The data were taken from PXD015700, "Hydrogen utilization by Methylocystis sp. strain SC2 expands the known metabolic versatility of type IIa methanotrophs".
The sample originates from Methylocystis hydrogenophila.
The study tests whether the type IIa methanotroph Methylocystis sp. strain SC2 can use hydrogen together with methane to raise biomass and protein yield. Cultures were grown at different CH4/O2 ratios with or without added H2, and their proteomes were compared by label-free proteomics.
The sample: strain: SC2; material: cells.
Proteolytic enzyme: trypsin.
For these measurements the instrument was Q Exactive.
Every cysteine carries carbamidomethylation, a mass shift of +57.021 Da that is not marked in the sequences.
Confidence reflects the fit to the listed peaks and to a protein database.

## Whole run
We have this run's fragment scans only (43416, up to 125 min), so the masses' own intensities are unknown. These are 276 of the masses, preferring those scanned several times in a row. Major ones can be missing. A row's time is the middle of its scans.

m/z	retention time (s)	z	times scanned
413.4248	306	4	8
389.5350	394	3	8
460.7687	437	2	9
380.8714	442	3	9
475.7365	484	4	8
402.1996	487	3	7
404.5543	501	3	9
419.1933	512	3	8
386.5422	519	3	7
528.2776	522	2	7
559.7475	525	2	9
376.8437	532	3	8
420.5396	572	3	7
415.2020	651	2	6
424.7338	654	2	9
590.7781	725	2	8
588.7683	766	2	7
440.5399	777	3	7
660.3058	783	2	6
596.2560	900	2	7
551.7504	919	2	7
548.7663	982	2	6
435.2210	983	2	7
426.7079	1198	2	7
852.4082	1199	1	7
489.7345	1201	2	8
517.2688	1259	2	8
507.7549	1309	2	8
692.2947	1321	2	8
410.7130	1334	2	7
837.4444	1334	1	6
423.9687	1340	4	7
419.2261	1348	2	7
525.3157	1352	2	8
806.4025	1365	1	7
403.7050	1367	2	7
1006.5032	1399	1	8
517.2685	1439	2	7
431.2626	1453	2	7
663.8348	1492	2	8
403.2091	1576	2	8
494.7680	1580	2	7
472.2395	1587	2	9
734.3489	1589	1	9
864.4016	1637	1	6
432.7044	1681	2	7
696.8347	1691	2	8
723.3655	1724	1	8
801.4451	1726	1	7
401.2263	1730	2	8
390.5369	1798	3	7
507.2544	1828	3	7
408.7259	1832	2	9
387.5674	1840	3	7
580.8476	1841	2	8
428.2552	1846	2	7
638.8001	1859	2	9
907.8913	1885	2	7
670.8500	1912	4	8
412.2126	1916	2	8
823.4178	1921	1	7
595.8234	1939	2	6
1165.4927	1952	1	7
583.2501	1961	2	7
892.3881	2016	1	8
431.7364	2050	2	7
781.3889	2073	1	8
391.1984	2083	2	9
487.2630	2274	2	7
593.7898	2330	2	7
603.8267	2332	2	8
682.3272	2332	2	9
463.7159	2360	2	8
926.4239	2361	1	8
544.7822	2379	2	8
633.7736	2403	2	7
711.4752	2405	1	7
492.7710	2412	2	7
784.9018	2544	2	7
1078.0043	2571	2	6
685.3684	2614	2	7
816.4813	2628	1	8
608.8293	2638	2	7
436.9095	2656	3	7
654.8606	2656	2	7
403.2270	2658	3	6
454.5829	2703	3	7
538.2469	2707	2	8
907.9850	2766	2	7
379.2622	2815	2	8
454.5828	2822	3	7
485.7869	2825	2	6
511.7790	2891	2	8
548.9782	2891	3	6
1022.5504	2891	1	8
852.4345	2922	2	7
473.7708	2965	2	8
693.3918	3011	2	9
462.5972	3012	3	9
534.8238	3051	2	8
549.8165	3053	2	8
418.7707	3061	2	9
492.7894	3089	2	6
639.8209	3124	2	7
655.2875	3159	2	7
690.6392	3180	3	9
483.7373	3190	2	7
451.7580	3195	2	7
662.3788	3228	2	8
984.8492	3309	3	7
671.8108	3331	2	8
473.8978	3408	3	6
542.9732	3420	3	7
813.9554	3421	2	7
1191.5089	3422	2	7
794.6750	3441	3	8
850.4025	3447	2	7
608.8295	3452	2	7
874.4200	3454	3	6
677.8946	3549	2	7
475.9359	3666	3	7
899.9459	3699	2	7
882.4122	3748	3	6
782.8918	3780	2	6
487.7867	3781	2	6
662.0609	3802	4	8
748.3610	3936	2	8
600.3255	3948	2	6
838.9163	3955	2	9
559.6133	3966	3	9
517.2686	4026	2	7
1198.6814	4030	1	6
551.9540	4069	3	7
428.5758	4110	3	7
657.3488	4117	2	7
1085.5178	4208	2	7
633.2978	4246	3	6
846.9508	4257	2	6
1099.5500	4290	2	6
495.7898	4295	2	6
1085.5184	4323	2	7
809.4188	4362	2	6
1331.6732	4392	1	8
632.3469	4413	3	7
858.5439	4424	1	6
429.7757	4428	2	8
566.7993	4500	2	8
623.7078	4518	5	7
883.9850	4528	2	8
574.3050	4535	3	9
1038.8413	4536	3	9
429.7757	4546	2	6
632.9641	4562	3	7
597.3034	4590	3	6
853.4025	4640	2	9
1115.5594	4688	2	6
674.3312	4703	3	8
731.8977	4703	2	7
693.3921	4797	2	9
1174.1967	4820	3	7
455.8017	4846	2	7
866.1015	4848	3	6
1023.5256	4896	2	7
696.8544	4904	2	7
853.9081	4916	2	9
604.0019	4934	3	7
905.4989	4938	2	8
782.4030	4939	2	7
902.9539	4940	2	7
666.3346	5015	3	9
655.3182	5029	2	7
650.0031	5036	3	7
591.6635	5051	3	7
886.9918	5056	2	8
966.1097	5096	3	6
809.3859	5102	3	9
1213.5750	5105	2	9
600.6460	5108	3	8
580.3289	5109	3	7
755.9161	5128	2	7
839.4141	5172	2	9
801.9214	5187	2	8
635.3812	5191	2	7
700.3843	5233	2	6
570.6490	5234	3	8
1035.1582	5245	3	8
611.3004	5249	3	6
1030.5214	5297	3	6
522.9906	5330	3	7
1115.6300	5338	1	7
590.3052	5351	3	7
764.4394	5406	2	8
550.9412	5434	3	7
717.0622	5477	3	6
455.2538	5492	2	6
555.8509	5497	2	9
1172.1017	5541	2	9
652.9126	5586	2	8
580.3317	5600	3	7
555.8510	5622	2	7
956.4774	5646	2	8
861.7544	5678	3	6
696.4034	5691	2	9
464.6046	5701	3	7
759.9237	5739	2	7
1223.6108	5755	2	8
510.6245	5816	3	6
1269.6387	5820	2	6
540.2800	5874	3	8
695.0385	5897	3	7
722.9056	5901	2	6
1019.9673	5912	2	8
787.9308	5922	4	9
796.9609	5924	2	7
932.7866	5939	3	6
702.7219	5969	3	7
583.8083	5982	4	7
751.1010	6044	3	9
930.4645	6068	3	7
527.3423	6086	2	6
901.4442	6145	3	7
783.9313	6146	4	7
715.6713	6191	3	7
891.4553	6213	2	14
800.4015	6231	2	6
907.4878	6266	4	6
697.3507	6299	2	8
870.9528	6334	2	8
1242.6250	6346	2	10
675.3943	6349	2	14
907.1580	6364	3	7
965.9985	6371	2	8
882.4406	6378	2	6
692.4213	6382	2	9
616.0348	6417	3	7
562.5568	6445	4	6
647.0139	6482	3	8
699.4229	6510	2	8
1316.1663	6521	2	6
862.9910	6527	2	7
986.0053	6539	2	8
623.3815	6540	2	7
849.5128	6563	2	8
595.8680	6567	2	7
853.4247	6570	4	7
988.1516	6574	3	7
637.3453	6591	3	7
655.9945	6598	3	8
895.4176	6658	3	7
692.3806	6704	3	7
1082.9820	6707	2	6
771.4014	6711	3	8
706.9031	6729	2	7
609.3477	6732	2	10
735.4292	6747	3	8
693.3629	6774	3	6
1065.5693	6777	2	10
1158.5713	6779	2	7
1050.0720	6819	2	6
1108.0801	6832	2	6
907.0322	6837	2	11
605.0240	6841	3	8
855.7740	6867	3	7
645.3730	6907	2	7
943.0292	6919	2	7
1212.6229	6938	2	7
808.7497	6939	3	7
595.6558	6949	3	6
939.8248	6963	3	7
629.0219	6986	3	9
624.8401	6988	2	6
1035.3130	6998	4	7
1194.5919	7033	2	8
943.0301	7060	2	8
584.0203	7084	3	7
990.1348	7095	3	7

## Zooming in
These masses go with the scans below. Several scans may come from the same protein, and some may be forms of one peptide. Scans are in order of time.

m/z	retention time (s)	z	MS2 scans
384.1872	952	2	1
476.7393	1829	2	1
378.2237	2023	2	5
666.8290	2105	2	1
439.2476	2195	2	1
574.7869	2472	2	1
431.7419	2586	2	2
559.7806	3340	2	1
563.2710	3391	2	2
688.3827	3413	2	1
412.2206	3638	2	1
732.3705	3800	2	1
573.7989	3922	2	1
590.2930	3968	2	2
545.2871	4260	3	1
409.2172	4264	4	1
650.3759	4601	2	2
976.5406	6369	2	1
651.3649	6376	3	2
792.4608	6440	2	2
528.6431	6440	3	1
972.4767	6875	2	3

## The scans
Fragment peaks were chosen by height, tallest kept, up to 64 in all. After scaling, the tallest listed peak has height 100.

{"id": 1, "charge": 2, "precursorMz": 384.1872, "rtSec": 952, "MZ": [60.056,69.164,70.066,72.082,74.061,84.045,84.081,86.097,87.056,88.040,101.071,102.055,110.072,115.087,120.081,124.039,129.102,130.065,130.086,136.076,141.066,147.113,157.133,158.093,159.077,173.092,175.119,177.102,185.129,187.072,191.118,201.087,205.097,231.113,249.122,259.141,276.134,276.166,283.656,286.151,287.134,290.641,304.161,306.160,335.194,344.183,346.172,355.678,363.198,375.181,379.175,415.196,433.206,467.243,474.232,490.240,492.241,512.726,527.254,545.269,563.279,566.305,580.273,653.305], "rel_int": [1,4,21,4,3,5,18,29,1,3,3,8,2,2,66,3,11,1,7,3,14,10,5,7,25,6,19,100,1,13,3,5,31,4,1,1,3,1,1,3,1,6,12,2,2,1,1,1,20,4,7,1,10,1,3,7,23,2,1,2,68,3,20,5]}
Matched peaks: 175.119 y1; 276.166 y2; 363.198 y3; 492.241 y4; 563.279 y5; 355.678 y6^2+; 205.097 b2; 276.134 b3; 158.093 y1-NH3; 259.141 y2-NH3; 346.172 y3-NH3; 474.232 y4-H2O; 545.269 y5-H2O; 177.102 a2; 375.181 precursor-H2O^2+; 173.092 int. AE-CO; 201.087 int. AE; 74.061 Imm-T; 84.045 Imm-E-H2O; 102.055 Imm-E; 120.081 Imm-F
Match: GFAESTR
Estimated confidence: very strong, 99%

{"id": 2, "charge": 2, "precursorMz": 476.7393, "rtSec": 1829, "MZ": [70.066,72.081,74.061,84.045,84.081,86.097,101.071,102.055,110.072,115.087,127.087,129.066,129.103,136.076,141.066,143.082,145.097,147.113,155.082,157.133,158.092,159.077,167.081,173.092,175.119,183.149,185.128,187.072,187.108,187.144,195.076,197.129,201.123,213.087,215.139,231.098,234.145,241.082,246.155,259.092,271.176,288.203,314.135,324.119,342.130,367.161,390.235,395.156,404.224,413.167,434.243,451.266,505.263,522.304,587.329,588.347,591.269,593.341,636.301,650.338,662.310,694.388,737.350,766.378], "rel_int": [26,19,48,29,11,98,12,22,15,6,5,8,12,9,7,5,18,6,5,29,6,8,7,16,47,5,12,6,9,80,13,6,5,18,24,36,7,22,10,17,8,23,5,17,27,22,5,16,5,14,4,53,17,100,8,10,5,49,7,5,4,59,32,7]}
Matched peaks: 175.119 y1; 288.203 y2; 522.304 y4; 231.098 b2; 158.092 y1-NH3; 271.176 y2-NH3; 213.087 b2-H2O; 413.167 b4-H2O; 102.055 a1; 74.061 Imm-T; 84.045 Imm-E-H2O; 86.097 Imm-L/I
Match: ETAEFSLR
Estimated confidence: very weak, 30%
Next best: EEDPPPLR, very weak, 25%

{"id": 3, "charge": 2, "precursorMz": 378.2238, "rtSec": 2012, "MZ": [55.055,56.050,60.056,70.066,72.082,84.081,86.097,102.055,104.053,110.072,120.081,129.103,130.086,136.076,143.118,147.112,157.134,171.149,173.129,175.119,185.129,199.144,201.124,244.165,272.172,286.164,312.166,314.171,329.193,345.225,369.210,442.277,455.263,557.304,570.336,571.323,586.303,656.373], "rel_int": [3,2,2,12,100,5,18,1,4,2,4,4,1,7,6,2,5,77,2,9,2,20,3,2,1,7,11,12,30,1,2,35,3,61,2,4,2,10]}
Matched peaks: 175.119 y1; 329.193 y3; 442.277 y4; 557.304 y5; 656.373 y6; 199.144 b2; 314.171 b3; 312.166 y3-NH3; 171.149 a2; 70.066 Imm-P; 72.082 Imm-V; 86.097 Imm-L/I
Match: VVDIPGR
Estimated confidence: strong, 95%

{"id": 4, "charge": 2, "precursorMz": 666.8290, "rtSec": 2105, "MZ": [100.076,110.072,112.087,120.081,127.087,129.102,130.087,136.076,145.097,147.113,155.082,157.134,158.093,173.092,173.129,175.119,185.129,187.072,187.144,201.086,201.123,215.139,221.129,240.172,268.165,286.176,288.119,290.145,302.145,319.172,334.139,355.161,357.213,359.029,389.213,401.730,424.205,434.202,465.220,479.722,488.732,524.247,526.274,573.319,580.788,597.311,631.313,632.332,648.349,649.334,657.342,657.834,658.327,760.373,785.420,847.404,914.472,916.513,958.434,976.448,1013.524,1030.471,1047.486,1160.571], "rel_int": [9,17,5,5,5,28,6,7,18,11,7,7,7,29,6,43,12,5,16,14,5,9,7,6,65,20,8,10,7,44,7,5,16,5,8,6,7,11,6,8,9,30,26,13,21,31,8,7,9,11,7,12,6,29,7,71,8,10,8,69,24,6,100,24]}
Matched peaks: 175.119 y1; 290.145 y2; 389.213 y3; 526.274 y4; 597.311 y5; 760.373 y6; 847.404 y7; 424.205 y7^2+; 976.448 y8; 488.732 y8^2+; 1047.486 y9; 524.247 y9^2+; 1160.571 y10; 580.788 y10^2+; 631.313 y11^2+; 173.092 b2; 286.176 b3; 357.213 b4; 158.093 y1-NH3; 958.434 y8-H2O; 479.722 y8-H2O^2+; 155.082 b2-H2O; 268.165 b3-H2O; 145.097 a2; 157.134 int. IA-CO; 185.129 int. IA; 187.144 int. TI-CO; 201.086 int. AE; 215.139 int. TI; 288.119 int. AES; 110.072 Imm-H; 112.087 Imm-R-NH3; 136.076 Imm-Y
Match: ATIAESYAHVDR
Estimated confidence: very strong, 99%

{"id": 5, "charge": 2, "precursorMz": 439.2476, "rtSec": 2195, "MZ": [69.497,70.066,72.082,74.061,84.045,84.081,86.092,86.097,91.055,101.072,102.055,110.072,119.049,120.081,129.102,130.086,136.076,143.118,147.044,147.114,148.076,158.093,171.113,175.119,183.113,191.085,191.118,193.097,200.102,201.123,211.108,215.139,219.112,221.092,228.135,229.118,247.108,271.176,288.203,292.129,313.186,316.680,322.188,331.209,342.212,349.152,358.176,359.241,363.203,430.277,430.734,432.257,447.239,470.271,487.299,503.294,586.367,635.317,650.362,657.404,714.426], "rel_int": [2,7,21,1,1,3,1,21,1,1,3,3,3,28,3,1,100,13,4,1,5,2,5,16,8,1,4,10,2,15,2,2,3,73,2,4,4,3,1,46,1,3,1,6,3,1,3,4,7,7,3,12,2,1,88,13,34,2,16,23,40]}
Matched peaks: 175.119 y1; 288.203 y2; 359.241 y3; 430.277 y4; 487.299 y5; 586.367 y6; 657.404 y7; 714.426 y8; 221.092 b2; 292.129 b3; 158.093 y1-NH3; 271.176 y2-NH3; 342.212 y3-NH3; 470.271 y5-NH3; 193.097 a2; 430.734 precursor-NH3^2+; 143.118 int. AV-CO; 171.113 int. AV; 200.102 int. GAA; 228.135 int. GAV; 313.186 int. GAAL; 72.082 Imm-V; 86.097 Imm-L/I; 136.076 Imm-Y
Match: YGAVGAALR
Estimated confidence: very strong, 99%

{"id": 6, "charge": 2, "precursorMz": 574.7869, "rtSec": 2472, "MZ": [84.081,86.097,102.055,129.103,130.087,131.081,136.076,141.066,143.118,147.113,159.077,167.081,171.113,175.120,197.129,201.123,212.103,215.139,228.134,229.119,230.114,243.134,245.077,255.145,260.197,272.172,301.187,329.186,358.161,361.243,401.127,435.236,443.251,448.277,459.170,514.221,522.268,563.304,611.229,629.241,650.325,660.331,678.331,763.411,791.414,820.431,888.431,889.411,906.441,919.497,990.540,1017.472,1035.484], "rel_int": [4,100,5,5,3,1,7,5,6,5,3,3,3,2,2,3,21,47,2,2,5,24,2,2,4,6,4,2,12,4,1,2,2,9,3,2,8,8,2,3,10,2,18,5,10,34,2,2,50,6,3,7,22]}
Matched peaks: 147.113 y1; 260.197 y2; 361.243 y3; 448.277 y4; 563.304 y5; 678.331 y6; 791.414 y7; 906.441 y8; 1035.484 y9; 243.134 b2; 358.161 b3; 129.103 y1-H2O; 130.087 y1-NH3; 888.431 y8-H2O; 889.411 y8-NH3; 1017.472 y9-H2O; 215.139 a2; 201.123 int. DI-CO; 229.119 int. DI; 245.077 int. ED; 459.170 int. DIDD; 84.081 Imm-K-NH3; 86.097 Imm-L/I; 102.055 Imm-E
Match: IEDIDDSTLK
Estimated confidence: very strong, 99%
Probably co-isolated: GTAVGLQSYPR, charge 2, m/z 574.81; its peaks: 159.077 b2; 175.120 y1; 230.114 b3; 272.172 y2; 435.236 y3; 522.268 y4; 650.325 y5; 763.411 y6; 820.431 y7; 919.497 y8; 990.540 y9

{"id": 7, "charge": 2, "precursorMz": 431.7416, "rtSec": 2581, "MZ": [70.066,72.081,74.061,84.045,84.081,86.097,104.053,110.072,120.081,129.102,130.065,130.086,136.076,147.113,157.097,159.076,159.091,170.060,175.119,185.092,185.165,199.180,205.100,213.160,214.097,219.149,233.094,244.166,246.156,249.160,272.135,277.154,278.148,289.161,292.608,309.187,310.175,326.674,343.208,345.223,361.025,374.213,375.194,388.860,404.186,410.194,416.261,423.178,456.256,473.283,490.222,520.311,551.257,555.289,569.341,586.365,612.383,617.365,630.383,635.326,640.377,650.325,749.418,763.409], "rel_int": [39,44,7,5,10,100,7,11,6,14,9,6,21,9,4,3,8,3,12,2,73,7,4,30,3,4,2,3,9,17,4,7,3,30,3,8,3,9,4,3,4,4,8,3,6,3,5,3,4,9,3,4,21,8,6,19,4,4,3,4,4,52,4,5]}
Matched peaks: 175.119 y1; 289.161 y2; 404.186 y3; 551.257 y4; 650.325 y5; 763.409 y6; 213.160 b2; 272.135 y2-NH3; 185.165 a2; 72.081 Imm-V; 86.097 Imm-L/I; 120.081 Imm-F
Match: VIVFDNR
Estimated confidence: very strong, 99%

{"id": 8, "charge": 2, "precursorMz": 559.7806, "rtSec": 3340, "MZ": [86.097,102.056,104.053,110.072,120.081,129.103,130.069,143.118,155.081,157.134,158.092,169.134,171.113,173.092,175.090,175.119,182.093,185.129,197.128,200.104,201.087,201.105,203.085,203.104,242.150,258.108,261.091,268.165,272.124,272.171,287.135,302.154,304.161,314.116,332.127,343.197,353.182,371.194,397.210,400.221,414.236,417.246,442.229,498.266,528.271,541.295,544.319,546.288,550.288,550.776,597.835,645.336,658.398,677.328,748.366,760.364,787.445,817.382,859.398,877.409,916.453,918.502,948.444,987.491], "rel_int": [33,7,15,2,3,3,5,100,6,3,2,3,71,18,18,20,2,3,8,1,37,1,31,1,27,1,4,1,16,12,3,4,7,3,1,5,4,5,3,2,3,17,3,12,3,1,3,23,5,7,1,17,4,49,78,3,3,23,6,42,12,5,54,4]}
Matched peaks: 175.119 y1; 304.161 y2; 417.246 y3; 546.288 y4; 677.328 y5; 748.366 y6; 877.409 y7; 948.444 y8; 171.113 b2; 242.150 b3; 371.194 b4; 442.229 b5; 158.092 y1-NH3; 287.135 y2-NH3; 400.221 y3-NH3; 859.398 y7-H2O; 353.182 b4-H2O; 143.118 a2; 343.197 a4; 414.236 a5; 550.776 precursor-H2O^2+; 157.134 int. LA-CO; 173.092 int. AE-CO; 175.090 int. AM-CO; 185.129 int. LA; 201.087 int. AE; 203.085 int. AM; 261.091 int. ME; 272.124 int. AEA; 314.116 int. EAM-H2O; 332.127 int. EAM; 86.097 Imm-L/I; 102.056 Imm-E; 104.053 Imm-M
Match: GLAEAMEIER
Estimated confidence: very strong, 99%

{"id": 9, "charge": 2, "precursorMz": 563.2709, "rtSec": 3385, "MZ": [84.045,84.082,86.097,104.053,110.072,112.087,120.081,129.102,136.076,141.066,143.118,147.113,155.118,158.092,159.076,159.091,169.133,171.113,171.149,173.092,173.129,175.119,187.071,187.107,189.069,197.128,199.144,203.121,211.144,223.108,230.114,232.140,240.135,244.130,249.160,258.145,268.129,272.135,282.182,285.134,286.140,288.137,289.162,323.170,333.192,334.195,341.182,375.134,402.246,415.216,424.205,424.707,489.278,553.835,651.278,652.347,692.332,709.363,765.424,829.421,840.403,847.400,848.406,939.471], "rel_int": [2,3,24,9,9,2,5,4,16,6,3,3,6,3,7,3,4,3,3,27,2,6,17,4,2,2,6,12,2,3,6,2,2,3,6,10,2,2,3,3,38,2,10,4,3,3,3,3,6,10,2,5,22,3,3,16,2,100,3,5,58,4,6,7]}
Matched peaks: 175.119 y1; 232.140 y2; 289.162 y3; 402.246 y4; 489.278 y5; 652.347 y6; 709.363 y7; 840.403 y8; 939.471 y9; 187.071 b2; 286.140 b3; 158.092 y1-NH3; 272.135 y3-NH3; 692.332 y7-NH3; 268.129 b3-H2O; 159.076 a2; 258.145 a3; 143.118 int. LG-CO; 171.113 int. LG; 189.069 int. MG; 288.137 int. VMG; 86.097 Imm-L/I; 104.053 Imm-M; 112.087 Imm-R-NH3; 136.076 Imm-Y
Match: ADVMGYSLGGR
Estimated confidence: very strong, 99%

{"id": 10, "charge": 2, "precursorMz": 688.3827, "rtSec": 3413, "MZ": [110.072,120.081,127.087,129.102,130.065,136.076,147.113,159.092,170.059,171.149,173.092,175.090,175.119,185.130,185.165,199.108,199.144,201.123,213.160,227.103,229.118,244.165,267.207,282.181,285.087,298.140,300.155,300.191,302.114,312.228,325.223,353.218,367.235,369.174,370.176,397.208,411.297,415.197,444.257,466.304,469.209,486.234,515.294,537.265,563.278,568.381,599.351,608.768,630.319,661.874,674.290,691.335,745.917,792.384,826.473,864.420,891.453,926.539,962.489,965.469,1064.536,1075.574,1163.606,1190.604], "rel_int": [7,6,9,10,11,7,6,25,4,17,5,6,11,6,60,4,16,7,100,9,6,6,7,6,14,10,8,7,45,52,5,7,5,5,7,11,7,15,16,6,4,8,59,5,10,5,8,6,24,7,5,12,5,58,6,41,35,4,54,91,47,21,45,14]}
Matched peaks: 175.119 y1; 444.257 y4; 515.294 y5; 630.319 y6; 864.420 y8; 965.469 y9; 1064.536 y10; 1163.606 y11; 213.160 b2; 312.228 b3; 411.297 b4; 185.165 a2; 171.149 int. VV-CO; 173.092 int. TA; 199.108 int. PT; 199.144 int. VV; 201.123 int. VT; 282.181 int. VVT-H2O; 300.191 int. VVT; 136.076 Imm-Y
Match: IVVVTAYDAPTAR
Estimated confidence: very strong, 99%
Probably co-isolated: WDIAVTQSETAR, charge 2, m/z 688.84; its peaks: 302.114 b2; 415.197 b3; 486.234 b4; 563.278 y5; 691.335 y6; 792.384 y7; 891.453 y8; 962.489 y9; 1075.574 y10; 1190.604 y11

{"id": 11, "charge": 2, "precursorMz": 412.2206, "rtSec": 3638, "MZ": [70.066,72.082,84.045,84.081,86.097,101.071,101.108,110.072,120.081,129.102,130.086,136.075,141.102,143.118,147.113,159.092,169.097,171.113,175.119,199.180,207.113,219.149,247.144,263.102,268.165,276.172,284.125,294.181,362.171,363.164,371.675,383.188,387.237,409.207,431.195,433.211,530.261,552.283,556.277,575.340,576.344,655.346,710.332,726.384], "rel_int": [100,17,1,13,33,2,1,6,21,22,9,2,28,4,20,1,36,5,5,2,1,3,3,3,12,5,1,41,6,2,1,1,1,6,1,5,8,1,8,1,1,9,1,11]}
Matched peaks: no ion series assigned
Match: unassigned

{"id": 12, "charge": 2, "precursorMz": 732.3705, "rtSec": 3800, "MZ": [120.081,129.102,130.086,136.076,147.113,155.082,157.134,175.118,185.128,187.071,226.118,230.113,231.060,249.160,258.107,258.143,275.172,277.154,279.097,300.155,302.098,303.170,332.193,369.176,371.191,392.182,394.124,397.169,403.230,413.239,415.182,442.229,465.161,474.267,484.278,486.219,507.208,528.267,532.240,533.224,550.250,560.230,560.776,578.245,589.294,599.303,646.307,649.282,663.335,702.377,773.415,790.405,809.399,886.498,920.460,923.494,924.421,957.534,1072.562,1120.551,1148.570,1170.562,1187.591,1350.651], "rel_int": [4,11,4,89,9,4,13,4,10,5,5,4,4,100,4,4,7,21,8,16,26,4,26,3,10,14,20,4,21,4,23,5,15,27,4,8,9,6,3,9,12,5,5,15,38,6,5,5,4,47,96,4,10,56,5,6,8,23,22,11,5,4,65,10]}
Matched peaks: 147.113 y1; 275.172 y2; 332.193 y3; 403.230 y4; 474.267 y5; 589.294 y6; 702.377 y7; 773.415 y8; 886.498 y9; 957.534 y10; 1072.562 y11; 1187.591 y12; 1350.651 y13; 277.154 b2; 392.182 b3; 507.208 b4; 578.245 b5; 129.102 y1-H2O; 130.086 y1-NH3; 258.143 y2-NH3; 528.267 y11-NH3^2+; 1170.562 y12-NH3; 560.230 b5-H2O; 249.160 a2; 550.250 a5; 157.134 int. AL-CO; 185.128 int. AL; 187.071 int. DA; 231.060 int. DD; 258.107 int. DAA; 279.097 int. YD; 300.155 int. DAL; 302.098 int. DDA; 371.191 int. DALA; 394.124 int. YDD; 413.239 int. LALD; 415.182 int. DDAL; 465.161 int. YDDA; 136.076 Imm-Y
Match: LYDDALALDAAGQK
Estimated confidence: very strong, 99%

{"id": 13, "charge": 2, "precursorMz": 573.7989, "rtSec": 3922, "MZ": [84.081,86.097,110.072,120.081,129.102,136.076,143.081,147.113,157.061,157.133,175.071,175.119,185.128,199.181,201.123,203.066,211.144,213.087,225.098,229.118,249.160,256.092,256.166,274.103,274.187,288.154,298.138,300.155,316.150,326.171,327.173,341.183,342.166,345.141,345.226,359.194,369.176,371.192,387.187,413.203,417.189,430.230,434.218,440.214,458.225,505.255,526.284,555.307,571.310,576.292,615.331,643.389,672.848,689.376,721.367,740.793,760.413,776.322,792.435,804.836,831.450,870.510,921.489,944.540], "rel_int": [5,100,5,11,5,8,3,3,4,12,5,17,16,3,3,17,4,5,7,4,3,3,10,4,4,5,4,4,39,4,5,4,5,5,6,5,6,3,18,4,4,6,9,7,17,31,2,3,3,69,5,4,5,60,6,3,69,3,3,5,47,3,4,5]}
Matched peaks: 175.119 y1; 274.187 y2; 434.218 y3; 505.255 y4; 576.292 y5; 689.376 y6; 760.413 y7; 831.450 y8; 944.540 y9; 203.066 b2; 316.150 b3; 387.187 b4; 458.225 b5; 571.310 b6; 417.189 y3-NH3; 298.138 b3-H2O; 369.176 b4-H2O; 440.214 b5-H2O; 175.071 a2; 288.154 a3; 359.194 a4; 430.230 a5; 143.081 int. AA; 157.133 int. LA-CO; 185.128 int. LA; 201.123 int. DL-CO; 229.118 int. DL; 256.166 int. LAA; 300.155 int. DLA; 371.192 int. DLAA; 86.097 Imm-L/I
Match: SDLAALAACVR
Estimated confidence: very strong, 99%

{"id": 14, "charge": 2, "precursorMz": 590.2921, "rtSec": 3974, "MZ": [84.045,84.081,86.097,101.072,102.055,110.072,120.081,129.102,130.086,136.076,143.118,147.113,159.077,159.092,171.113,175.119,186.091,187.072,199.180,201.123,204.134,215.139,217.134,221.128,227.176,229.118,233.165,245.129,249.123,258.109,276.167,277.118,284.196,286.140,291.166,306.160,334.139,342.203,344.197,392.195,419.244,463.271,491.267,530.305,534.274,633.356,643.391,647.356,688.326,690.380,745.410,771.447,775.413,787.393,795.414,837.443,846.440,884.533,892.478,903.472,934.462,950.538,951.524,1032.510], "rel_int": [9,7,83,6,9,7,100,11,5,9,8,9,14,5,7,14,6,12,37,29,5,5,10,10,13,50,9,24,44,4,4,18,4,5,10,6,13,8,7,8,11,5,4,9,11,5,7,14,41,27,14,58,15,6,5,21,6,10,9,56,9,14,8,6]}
Matched peaks: 175.119 y1; 306.160 y2; 419.244 y3; 534.274 y4; 647.356 y5; 775.413 y6; 846.440 y7; 903.472 y8; 1032.510 y9; 277.118 b2; 334.139 b3; 249.123 a2; 258.109 int. EGA; 342.203 int. LDI; 84.045 Imm-E-H2O; 86.097 Imm-L/I; 101.072 Imm-Q; 102.055 Imm-E; 120.081 Imm-F
Match: FEGAQLDIMR
Estimated confidence: very strong, 99%
Probably co-isolated: FPFVPADETR, charge 2, m/z 589.79; its peaks: 245.129 b2; 276.167 y2; 392.195 b3; 491.267 b4; 688.326 y6; 787.393 y7; 934.462 y8

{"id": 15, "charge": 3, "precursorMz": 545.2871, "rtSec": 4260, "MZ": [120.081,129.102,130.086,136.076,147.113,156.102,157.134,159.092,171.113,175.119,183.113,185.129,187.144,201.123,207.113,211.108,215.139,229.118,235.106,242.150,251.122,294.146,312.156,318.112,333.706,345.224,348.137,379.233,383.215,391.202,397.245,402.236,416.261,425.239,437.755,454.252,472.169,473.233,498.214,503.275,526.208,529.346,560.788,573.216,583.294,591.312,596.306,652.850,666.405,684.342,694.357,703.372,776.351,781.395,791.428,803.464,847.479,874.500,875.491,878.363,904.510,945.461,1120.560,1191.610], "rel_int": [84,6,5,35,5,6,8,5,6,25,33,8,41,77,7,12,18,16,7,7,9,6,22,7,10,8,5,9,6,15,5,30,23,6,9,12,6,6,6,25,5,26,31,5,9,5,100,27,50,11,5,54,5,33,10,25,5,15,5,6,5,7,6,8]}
Matched peaks: 175.119 y1; 345.224 y3; 416.261 y4; 529.346 y5; 666.405 y6; 333.706 y6^2+; 803.464 y7; 402.236 y7^2+; 874.500 y8; 437.755 y8^2+; 503.275 y9^2+; 1120.560 y10; 560.788 y10^2+; 1191.610 y11; 596.306 y11^2+; 652.850 y12^2+; 703.372 y13^2+; 229.118 b2; 211.108 b2-H2O; 312.156 b3-H2O; 425.239 b4-H2O; 201.123 a2; 157.134 int. LA-CO; 171.113 int. AV; 185.129 int. LA; 187.144 int. TL-CO; 215.139 int. TL; 242.150 int. AAV; 318.112 int. ADM
Match: EVTLADMAHHIAAVR
Estimated confidence: very strong, 99%

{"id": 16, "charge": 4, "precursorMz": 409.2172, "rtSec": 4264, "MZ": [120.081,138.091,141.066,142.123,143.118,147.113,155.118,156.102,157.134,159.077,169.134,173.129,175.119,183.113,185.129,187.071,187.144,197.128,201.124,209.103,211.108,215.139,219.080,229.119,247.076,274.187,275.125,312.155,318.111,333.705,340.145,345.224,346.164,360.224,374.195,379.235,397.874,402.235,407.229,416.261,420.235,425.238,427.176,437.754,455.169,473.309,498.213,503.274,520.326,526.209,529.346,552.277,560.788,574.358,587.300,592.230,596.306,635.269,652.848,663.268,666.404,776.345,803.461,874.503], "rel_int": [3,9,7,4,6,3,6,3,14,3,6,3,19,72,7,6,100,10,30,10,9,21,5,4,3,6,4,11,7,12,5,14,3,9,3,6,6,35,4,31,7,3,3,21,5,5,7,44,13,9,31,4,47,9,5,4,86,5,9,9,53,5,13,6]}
The same neutral mass as scan 15, at another charge and at about the same time. The peaks in common include scan 15's y7, y7^2+, y8, y8^2+, y9^2+, y10^2+, y11^2+ and y12^2+.
Matched peaks: 175.119 y1; 274.187 y2; 345.224 y3; 416.261 y4; 529.346 y5; 666.404 y6; 333.705 y6^2+; 803.461 y7; 402.235 y7^2+; 874.503 y8; 437.754 y8^2+; 503.274 y9^2+; 560.788 y10^2+; 374.195 y10^3+; 596.306 y11^2+; 397.874 y11^3+; 652.848 y12^2+; 229.119 b2; 552.277 y10-NH3^2+; 587.300 y11-H2O^2+; 211.108 b2-H2O; 312.155 b3-H2O; 425.238 b4-H2O; 201.124 a2; 157.134 int. LA-CO; 159.077 int. AD-CO; 185.129 int. LA; 187.071 int. AD; 187.144 int. TL-CO; 197.128 int. TL-H2O; 209.103 int. AH; 215.139 int. TL; 219.080 int. DM-CO; 247.076 int. DM; 275.125 int. HH; 318.111 int. ADM; 340.145 int. MAH; 346.164 int. AHH; 455.169 int. DMAH
Match: EVTLADMAHHIAAVR
Estimated confidence: very strong, 99%

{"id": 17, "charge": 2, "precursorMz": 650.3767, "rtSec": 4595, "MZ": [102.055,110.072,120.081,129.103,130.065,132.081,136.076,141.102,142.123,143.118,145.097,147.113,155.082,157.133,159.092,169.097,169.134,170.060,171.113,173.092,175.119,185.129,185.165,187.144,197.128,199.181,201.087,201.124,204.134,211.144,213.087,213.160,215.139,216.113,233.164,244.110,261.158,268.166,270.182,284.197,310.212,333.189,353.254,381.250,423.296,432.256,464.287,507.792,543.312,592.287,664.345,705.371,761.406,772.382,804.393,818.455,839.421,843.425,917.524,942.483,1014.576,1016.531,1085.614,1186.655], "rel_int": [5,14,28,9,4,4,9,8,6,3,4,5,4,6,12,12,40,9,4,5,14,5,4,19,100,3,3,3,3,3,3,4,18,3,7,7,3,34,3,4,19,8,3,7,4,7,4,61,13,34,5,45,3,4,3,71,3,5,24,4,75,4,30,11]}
Matched peaks: 175.119 y1; 333.189 y3; 432.256 y4; 592.287 y5; 705.371 y6; 818.455 y7; 917.524 y8; 1014.576 y9; 507.792 y9^2+; 1085.614 y10; 543.312 y10^2+; 1186.655 y11; 215.139 b2; 197.128 b2-H2O; 268.166 b3-H2O; 464.287 b5-H2O; 187.144 a2; 141.102 int. AP-CO; 145.097 int. TA-CO; 155.082 int. TA-H2O; 169.097 int. AP; 173.092 int. TA; 185.165 int. VL-CO; 213.160 int. VL; 310.212 int. PVL; 381.250 int. APVL; 423.296 int. PVLI
Match: ITAPVLICVGTR
Estimated confidence: very strong, 99%

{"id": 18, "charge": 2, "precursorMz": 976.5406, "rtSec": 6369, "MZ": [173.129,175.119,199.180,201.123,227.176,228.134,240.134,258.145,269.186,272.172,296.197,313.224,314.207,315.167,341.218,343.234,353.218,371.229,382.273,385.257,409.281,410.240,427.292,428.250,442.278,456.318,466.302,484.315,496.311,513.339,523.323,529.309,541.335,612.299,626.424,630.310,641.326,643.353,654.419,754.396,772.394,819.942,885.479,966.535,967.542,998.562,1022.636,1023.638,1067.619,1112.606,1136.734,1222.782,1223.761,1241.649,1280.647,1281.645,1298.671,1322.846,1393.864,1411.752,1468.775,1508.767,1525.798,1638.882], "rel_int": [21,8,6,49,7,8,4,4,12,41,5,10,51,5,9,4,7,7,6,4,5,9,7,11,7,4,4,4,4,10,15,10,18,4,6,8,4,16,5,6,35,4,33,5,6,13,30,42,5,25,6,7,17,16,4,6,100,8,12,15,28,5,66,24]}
Matched peaks: 175.119 y1; 272.172 y2; 385.257 y3; 442.278 y4; 529.309 y5; 643.353 y6; 772.394 y7; 885.479 y8; 998.562 y9; 1112.606 y10; 1241.649 y11; 1298.671 y12; 1411.752 y13; 1468.775 y14; 1525.798 y15; 1638.882 y16; 819.942 y16^2+; 201.123 b2; 314.207 b3; 427.292 b4; 484.315 b5; 541.335 b6; 654.419 b7; 1067.619 b11; 1281.645 y12-NH3; 641.326 y12-NH3^2+; 1508.767 y15-NH3; 296.197 b3-H2O; 409.281 b4-H2O; 466.302 b5-H2O; 523.323 b6-H2O; 173.129 a2; 456.318 a5; 513.339 a6; 626.424 a7; 967.542 precursor-H2O^2+; 199.180 int. LI-CO; 227.176 int. LI; 228.134 int. NL; 240.134 int. SGL-H2O; 258.145 int. SGL; 341.218 int. NLI
Match: SLILGGIGENLIENSGLPR
Estimated confidence: very strong, 99%

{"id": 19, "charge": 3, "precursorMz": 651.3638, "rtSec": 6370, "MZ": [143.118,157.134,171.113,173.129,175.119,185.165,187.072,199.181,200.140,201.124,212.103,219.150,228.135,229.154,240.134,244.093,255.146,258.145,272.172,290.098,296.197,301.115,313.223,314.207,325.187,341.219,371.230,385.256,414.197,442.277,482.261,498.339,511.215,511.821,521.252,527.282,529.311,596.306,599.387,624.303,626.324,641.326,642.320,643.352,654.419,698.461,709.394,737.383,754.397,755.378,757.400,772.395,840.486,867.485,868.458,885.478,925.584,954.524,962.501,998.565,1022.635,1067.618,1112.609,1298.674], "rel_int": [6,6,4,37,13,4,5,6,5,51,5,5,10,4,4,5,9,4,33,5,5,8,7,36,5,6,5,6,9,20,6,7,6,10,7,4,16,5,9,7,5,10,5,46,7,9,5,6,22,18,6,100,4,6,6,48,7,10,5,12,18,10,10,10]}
The same neutral mass as scan 18, at another charge and at about the same time. Recurring here: scan 18's y4, y5, y6, y7, y8, y9, y10 and y12.
Matched peaks: 175.119 y1; 272.172 y2; 385.256 y3; 442.277 y4; 529.311 y5; 643.352 y6; 772.395 y7; 885.478 y8; 998.565 y9; 1112.609 y10; 1298.674 y12; 201.124 b2; 314.207 b3; 654.419 b7; 840.486 b9; 954.524 b10; 1067.618 b11; 255.146 y2-NH3; 626.324 y6-NH3; 868.458 y8-NH3; 641.326 y12-NH3^2+; 296.197 b3-H2O; 173.129 a2; 143.118 int. LG-CO; 171.113 int. LG; 187.072 int. GE; 200.140 int. NL-CO; 228.135 int. NL; 240.134 int. SGL-H2O; 244.093 int. EN; 258.145 int. SGL; 301.115 int. GEN; 341.219 int. NLI; 414.197 int. IGEN
Match: SLILGGIGENLIENSGLPR
Estimated confidence: very strong, 99%

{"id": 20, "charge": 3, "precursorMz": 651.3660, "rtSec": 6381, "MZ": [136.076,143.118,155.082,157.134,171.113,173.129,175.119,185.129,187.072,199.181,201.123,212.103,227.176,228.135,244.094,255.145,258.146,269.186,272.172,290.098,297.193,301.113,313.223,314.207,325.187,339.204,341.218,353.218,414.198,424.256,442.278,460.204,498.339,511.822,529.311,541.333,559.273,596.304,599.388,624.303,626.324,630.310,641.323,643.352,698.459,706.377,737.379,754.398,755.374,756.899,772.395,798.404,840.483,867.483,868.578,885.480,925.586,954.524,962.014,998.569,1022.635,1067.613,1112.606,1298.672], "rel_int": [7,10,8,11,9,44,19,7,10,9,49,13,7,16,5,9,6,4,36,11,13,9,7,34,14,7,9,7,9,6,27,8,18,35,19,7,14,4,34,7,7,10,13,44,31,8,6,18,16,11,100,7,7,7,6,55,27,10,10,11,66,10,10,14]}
The same precursor as scan 19 and at about the same time. Recurring here: that scan's y4, y5, y6, y7, y8, y9, y10 and y12.
Matched peaks: 175.119 y1; 272.172 y2; 442.278 y4; 529.311 y5; 643.352 y6; 772.395 y7; 885.480 y8; 998.569 y9; 1112.606 y10; 1298.672 y12; 706.377 y13^2+; 201.123 b2; 314.207 b3; 541.333 b6; 840.483 b9; 954.524 b10; 1067.613 b11; 255.145 y2-NH3; 626.324 y6-NH3; 755.374 y7-NH3; 641.323 y12-NH3^2+; 173.129 a2; 143.118 int. LG-CO; 171.113 int. LG; 187.072 int. GE; 199.181 int. LI-CO; 227.176 int. LI; 228.135 int. NL; 244.094 int. EN; 258.146 int. SGL; 301.113 int. GEN; 341.218 int. NLI; 414.198 int. IGEN
Match: SLILGGIGENLIENSGLPR
Estimated confidence: very strong, 99%

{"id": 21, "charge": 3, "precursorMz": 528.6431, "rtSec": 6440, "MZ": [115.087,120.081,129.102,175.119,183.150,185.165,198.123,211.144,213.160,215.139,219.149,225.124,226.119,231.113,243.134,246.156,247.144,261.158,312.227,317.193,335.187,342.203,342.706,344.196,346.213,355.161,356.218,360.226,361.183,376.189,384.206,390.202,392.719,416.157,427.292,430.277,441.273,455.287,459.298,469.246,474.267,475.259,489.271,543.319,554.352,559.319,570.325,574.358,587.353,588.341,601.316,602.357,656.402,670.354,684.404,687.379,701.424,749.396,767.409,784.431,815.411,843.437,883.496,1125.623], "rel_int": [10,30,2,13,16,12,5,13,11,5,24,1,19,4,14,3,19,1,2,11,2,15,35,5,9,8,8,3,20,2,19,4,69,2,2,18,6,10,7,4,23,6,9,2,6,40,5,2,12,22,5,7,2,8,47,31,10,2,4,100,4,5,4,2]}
Matched peaks: 175.119 y1; 246.156 y2; 317.193 y3; 430.277 y4; 559.319 y5; 687.379 y6; 344.196 y6^2+; 784.431 y7; 392.719 y7^2+; 883.496 y8; 1125.623 y10; 247.144 b2; 346.213 b3; 459.298 b4; 588.341 b5; 701.424 b6; 670.354 y6-NH3; 335.187 y6-H2O^2+; 767.409 y7-NH3; 384.206 y7-NH3^2+; 570.325 b5-H2O; 219.149 a2; 185.165 int. VL-CO; 198.123 int. PQ-CO; 213.160 int. VL; 215.139 int. LE-CO; 225.124 int. LE-H2O; 226.119 int. PQ; 243.134 int. LE; 312.227 int. VVL; 342.203 int. VLE; 355.161 int. PQE; 356.218 int. LEL; 441.273 int. VVLE; 455.287 int. VLEL; 120.081 Imm-F
Match: FVVLELVPQELAAR
Estimated confidence: very strong, 99%

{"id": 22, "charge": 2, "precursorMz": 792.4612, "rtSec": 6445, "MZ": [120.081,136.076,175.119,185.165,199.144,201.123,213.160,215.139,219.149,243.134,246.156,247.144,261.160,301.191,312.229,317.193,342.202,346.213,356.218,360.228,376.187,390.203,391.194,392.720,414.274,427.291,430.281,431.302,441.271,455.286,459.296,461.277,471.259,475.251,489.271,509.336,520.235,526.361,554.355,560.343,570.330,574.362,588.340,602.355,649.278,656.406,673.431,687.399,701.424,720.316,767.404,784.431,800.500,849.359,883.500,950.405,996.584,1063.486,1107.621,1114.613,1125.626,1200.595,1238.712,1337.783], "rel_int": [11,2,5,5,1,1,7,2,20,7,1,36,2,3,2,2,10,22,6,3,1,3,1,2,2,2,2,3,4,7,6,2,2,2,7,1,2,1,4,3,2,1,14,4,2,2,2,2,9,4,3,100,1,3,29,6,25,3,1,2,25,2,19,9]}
The same neutral mass as scan 21, in a different charge state and at about the same time. Recurring here: scan 21's y1, y2, y3, y4, y7, y7^2+, y8 and y10.
Matched peaks: 175.119 y1; 246.156 y2; 317.193 y3; 430.281 y4; 784.431 y7; 392.720 y7^2+; 883.500 y8; 996.584 y9; 1125.626 y10; 1238.712 y11; 1337.783 y12; 247.144 b2; 346.213 b3; 459.296 b4; 588.340 b5; 701.424 b6; 800.500 b7; 767.404 y7-NH3; 1107.621 y10-H2O; 570.330 b5-H2O; 219.149 a2; 431.302 a4; 560.343 a5; 673.431 a6; 185.165 int. VL-CO; 199.144 int. VV; 213.160 int. VL; 215.139 int. LE-CO; 243.134 int. LE; 312.229 int. VVL; 342.202 int. VLE; 356.218 int. LEL; 441.271 int. VVLE; 455.286 int. VLEL; 120.081 Imm-F
Match: FVVLELVPQELAAR
Estimated confidence: very strong, 99%

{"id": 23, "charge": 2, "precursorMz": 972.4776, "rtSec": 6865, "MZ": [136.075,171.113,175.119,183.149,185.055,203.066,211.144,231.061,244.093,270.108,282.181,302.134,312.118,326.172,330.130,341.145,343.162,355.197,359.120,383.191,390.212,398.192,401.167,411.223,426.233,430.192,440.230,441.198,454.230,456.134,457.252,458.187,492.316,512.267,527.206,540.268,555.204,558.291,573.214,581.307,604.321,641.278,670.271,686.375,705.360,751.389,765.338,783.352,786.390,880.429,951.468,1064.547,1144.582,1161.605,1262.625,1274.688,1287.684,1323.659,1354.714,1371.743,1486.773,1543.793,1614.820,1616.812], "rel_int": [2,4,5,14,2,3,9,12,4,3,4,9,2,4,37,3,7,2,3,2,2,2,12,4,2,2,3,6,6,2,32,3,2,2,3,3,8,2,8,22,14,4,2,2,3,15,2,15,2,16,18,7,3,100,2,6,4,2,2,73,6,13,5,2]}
Matched peaks: 175.119 y1; 457.252 y4; 604.321 y5; 751.389 y6; 880.429 y7; 951.468 y8; 1161.605 y10; 581.307 y10^2+; 1274.688 y11; 1371.743 y12; 686.375 y12^2+; 1486.773 y13; 1543.793 y14; 1614.820 y15; 231.061 b2; 330.130 b3; 401.167 b4; 458.187 b5; 573.214 b6; 670.271 b7; 783.352 b8; 440.230 y4-NH3; 1144.582 y10-NH3; 1354.714 y12-NH3; 312.118 b3-H2O; 555.204 b6-H2O; 765.338 b8-H2O; 203.066 a2; 302.134 a3; 430.192 a5; 171.113 int. VA; 183.149 int. PL-CO; 211.144 int. PL; 244.093 int. AGD; 270.108 int. GDP; 282.181 int. PLA; 326.172 int. DPL; 341.145 int. AGDP; 343.162 int. DVAG; 383.191 int. GDPL; 411.223 int. PLAE; 492.316 int. PLPLA; 558.291 int. PLAEF; 705.360 int. PLAEFF
Match: DDVAGDPLPLAEFFPNAR
Estimated confidence: very strong, 99%

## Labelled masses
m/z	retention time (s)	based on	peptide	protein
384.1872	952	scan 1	GFAESTR	Alpha/beta hydrolase (A0ABX6EJB1)
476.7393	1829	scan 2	ETAEFSLR (only a guess)	-
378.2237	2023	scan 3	VVDIPGR	Alpha/beta hydrolase (A0ABX6EJB1)
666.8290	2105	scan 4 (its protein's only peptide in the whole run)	ATIAESYAHVDR	smpB (rests on one peptide)
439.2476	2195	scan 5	YGAVGAALR	panB
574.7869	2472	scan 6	IEDIDDSTLK	Alpha/beta hydrolase (A0ABX6EJB1)
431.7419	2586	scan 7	VIVFDNR	Alpha/beta hydrolase (A0ABX6EJB1)
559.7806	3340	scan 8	GLAEAMEIER	Alpha/beta hydrolase (A0ABX6EJB1)
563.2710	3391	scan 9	ADVMGYSLGGR	Alpha/beta hydrolase (A0ABX6EJB1)
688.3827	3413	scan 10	IVVVTAYDAPTAR	panB
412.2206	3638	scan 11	unknown	-
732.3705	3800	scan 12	LYDDALALDAAGQK	panB
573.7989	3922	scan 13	SDLAALAACVR	Alpha/beta hydrolase (A0ABX6EJB1)
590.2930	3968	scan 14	FEGAQLDIMR	panB
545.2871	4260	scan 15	EVTLADMAHHIAAVR	panB
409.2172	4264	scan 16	EVTLADMAHHIAAVR	panB
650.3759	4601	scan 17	ITAPVLICVGTR	Alpha/beta hydrolase (A0ABX6EJB1)
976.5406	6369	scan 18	SLILGGIGENLIENSGLPR	Alpha/beta hydrolase (A0ABX6EJB1)
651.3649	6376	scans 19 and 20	SLILGGIGENLIENSGLPR	Alpha/beta hydrolase (A0ABX6EJB1)
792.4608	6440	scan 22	FVVLELVPQELAAR	a variant or close relative of panB
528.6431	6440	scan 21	FVVLELVPQELAAR	a variant or close relative of panB
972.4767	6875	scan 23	DDVAGDPLPLAEFFPNAR	Alpha/beta hydrolase (A0ABX6EJB1)

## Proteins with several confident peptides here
- Scans 1, 3, 6, 7, 8, 9, 13, 17, 18, 19, 20 and 23: 10 peptides of Alpha/beta hydrolase (F7D13_12550, A0ABX6EJB1, Methylocystis rosea). These scans cover residues 57-63, 98-108, 123-161, 165-182 and 196-232 of its 255 residues.
- Scans 5, 10, 12, 14, 15, 16, 21 and 22: 6 peptides of 3-methyl-2-oxobutanoate hydroxymethyltransferase (panB, A0ABX6ELF8, Methylocystis rosea) or of its close relatives.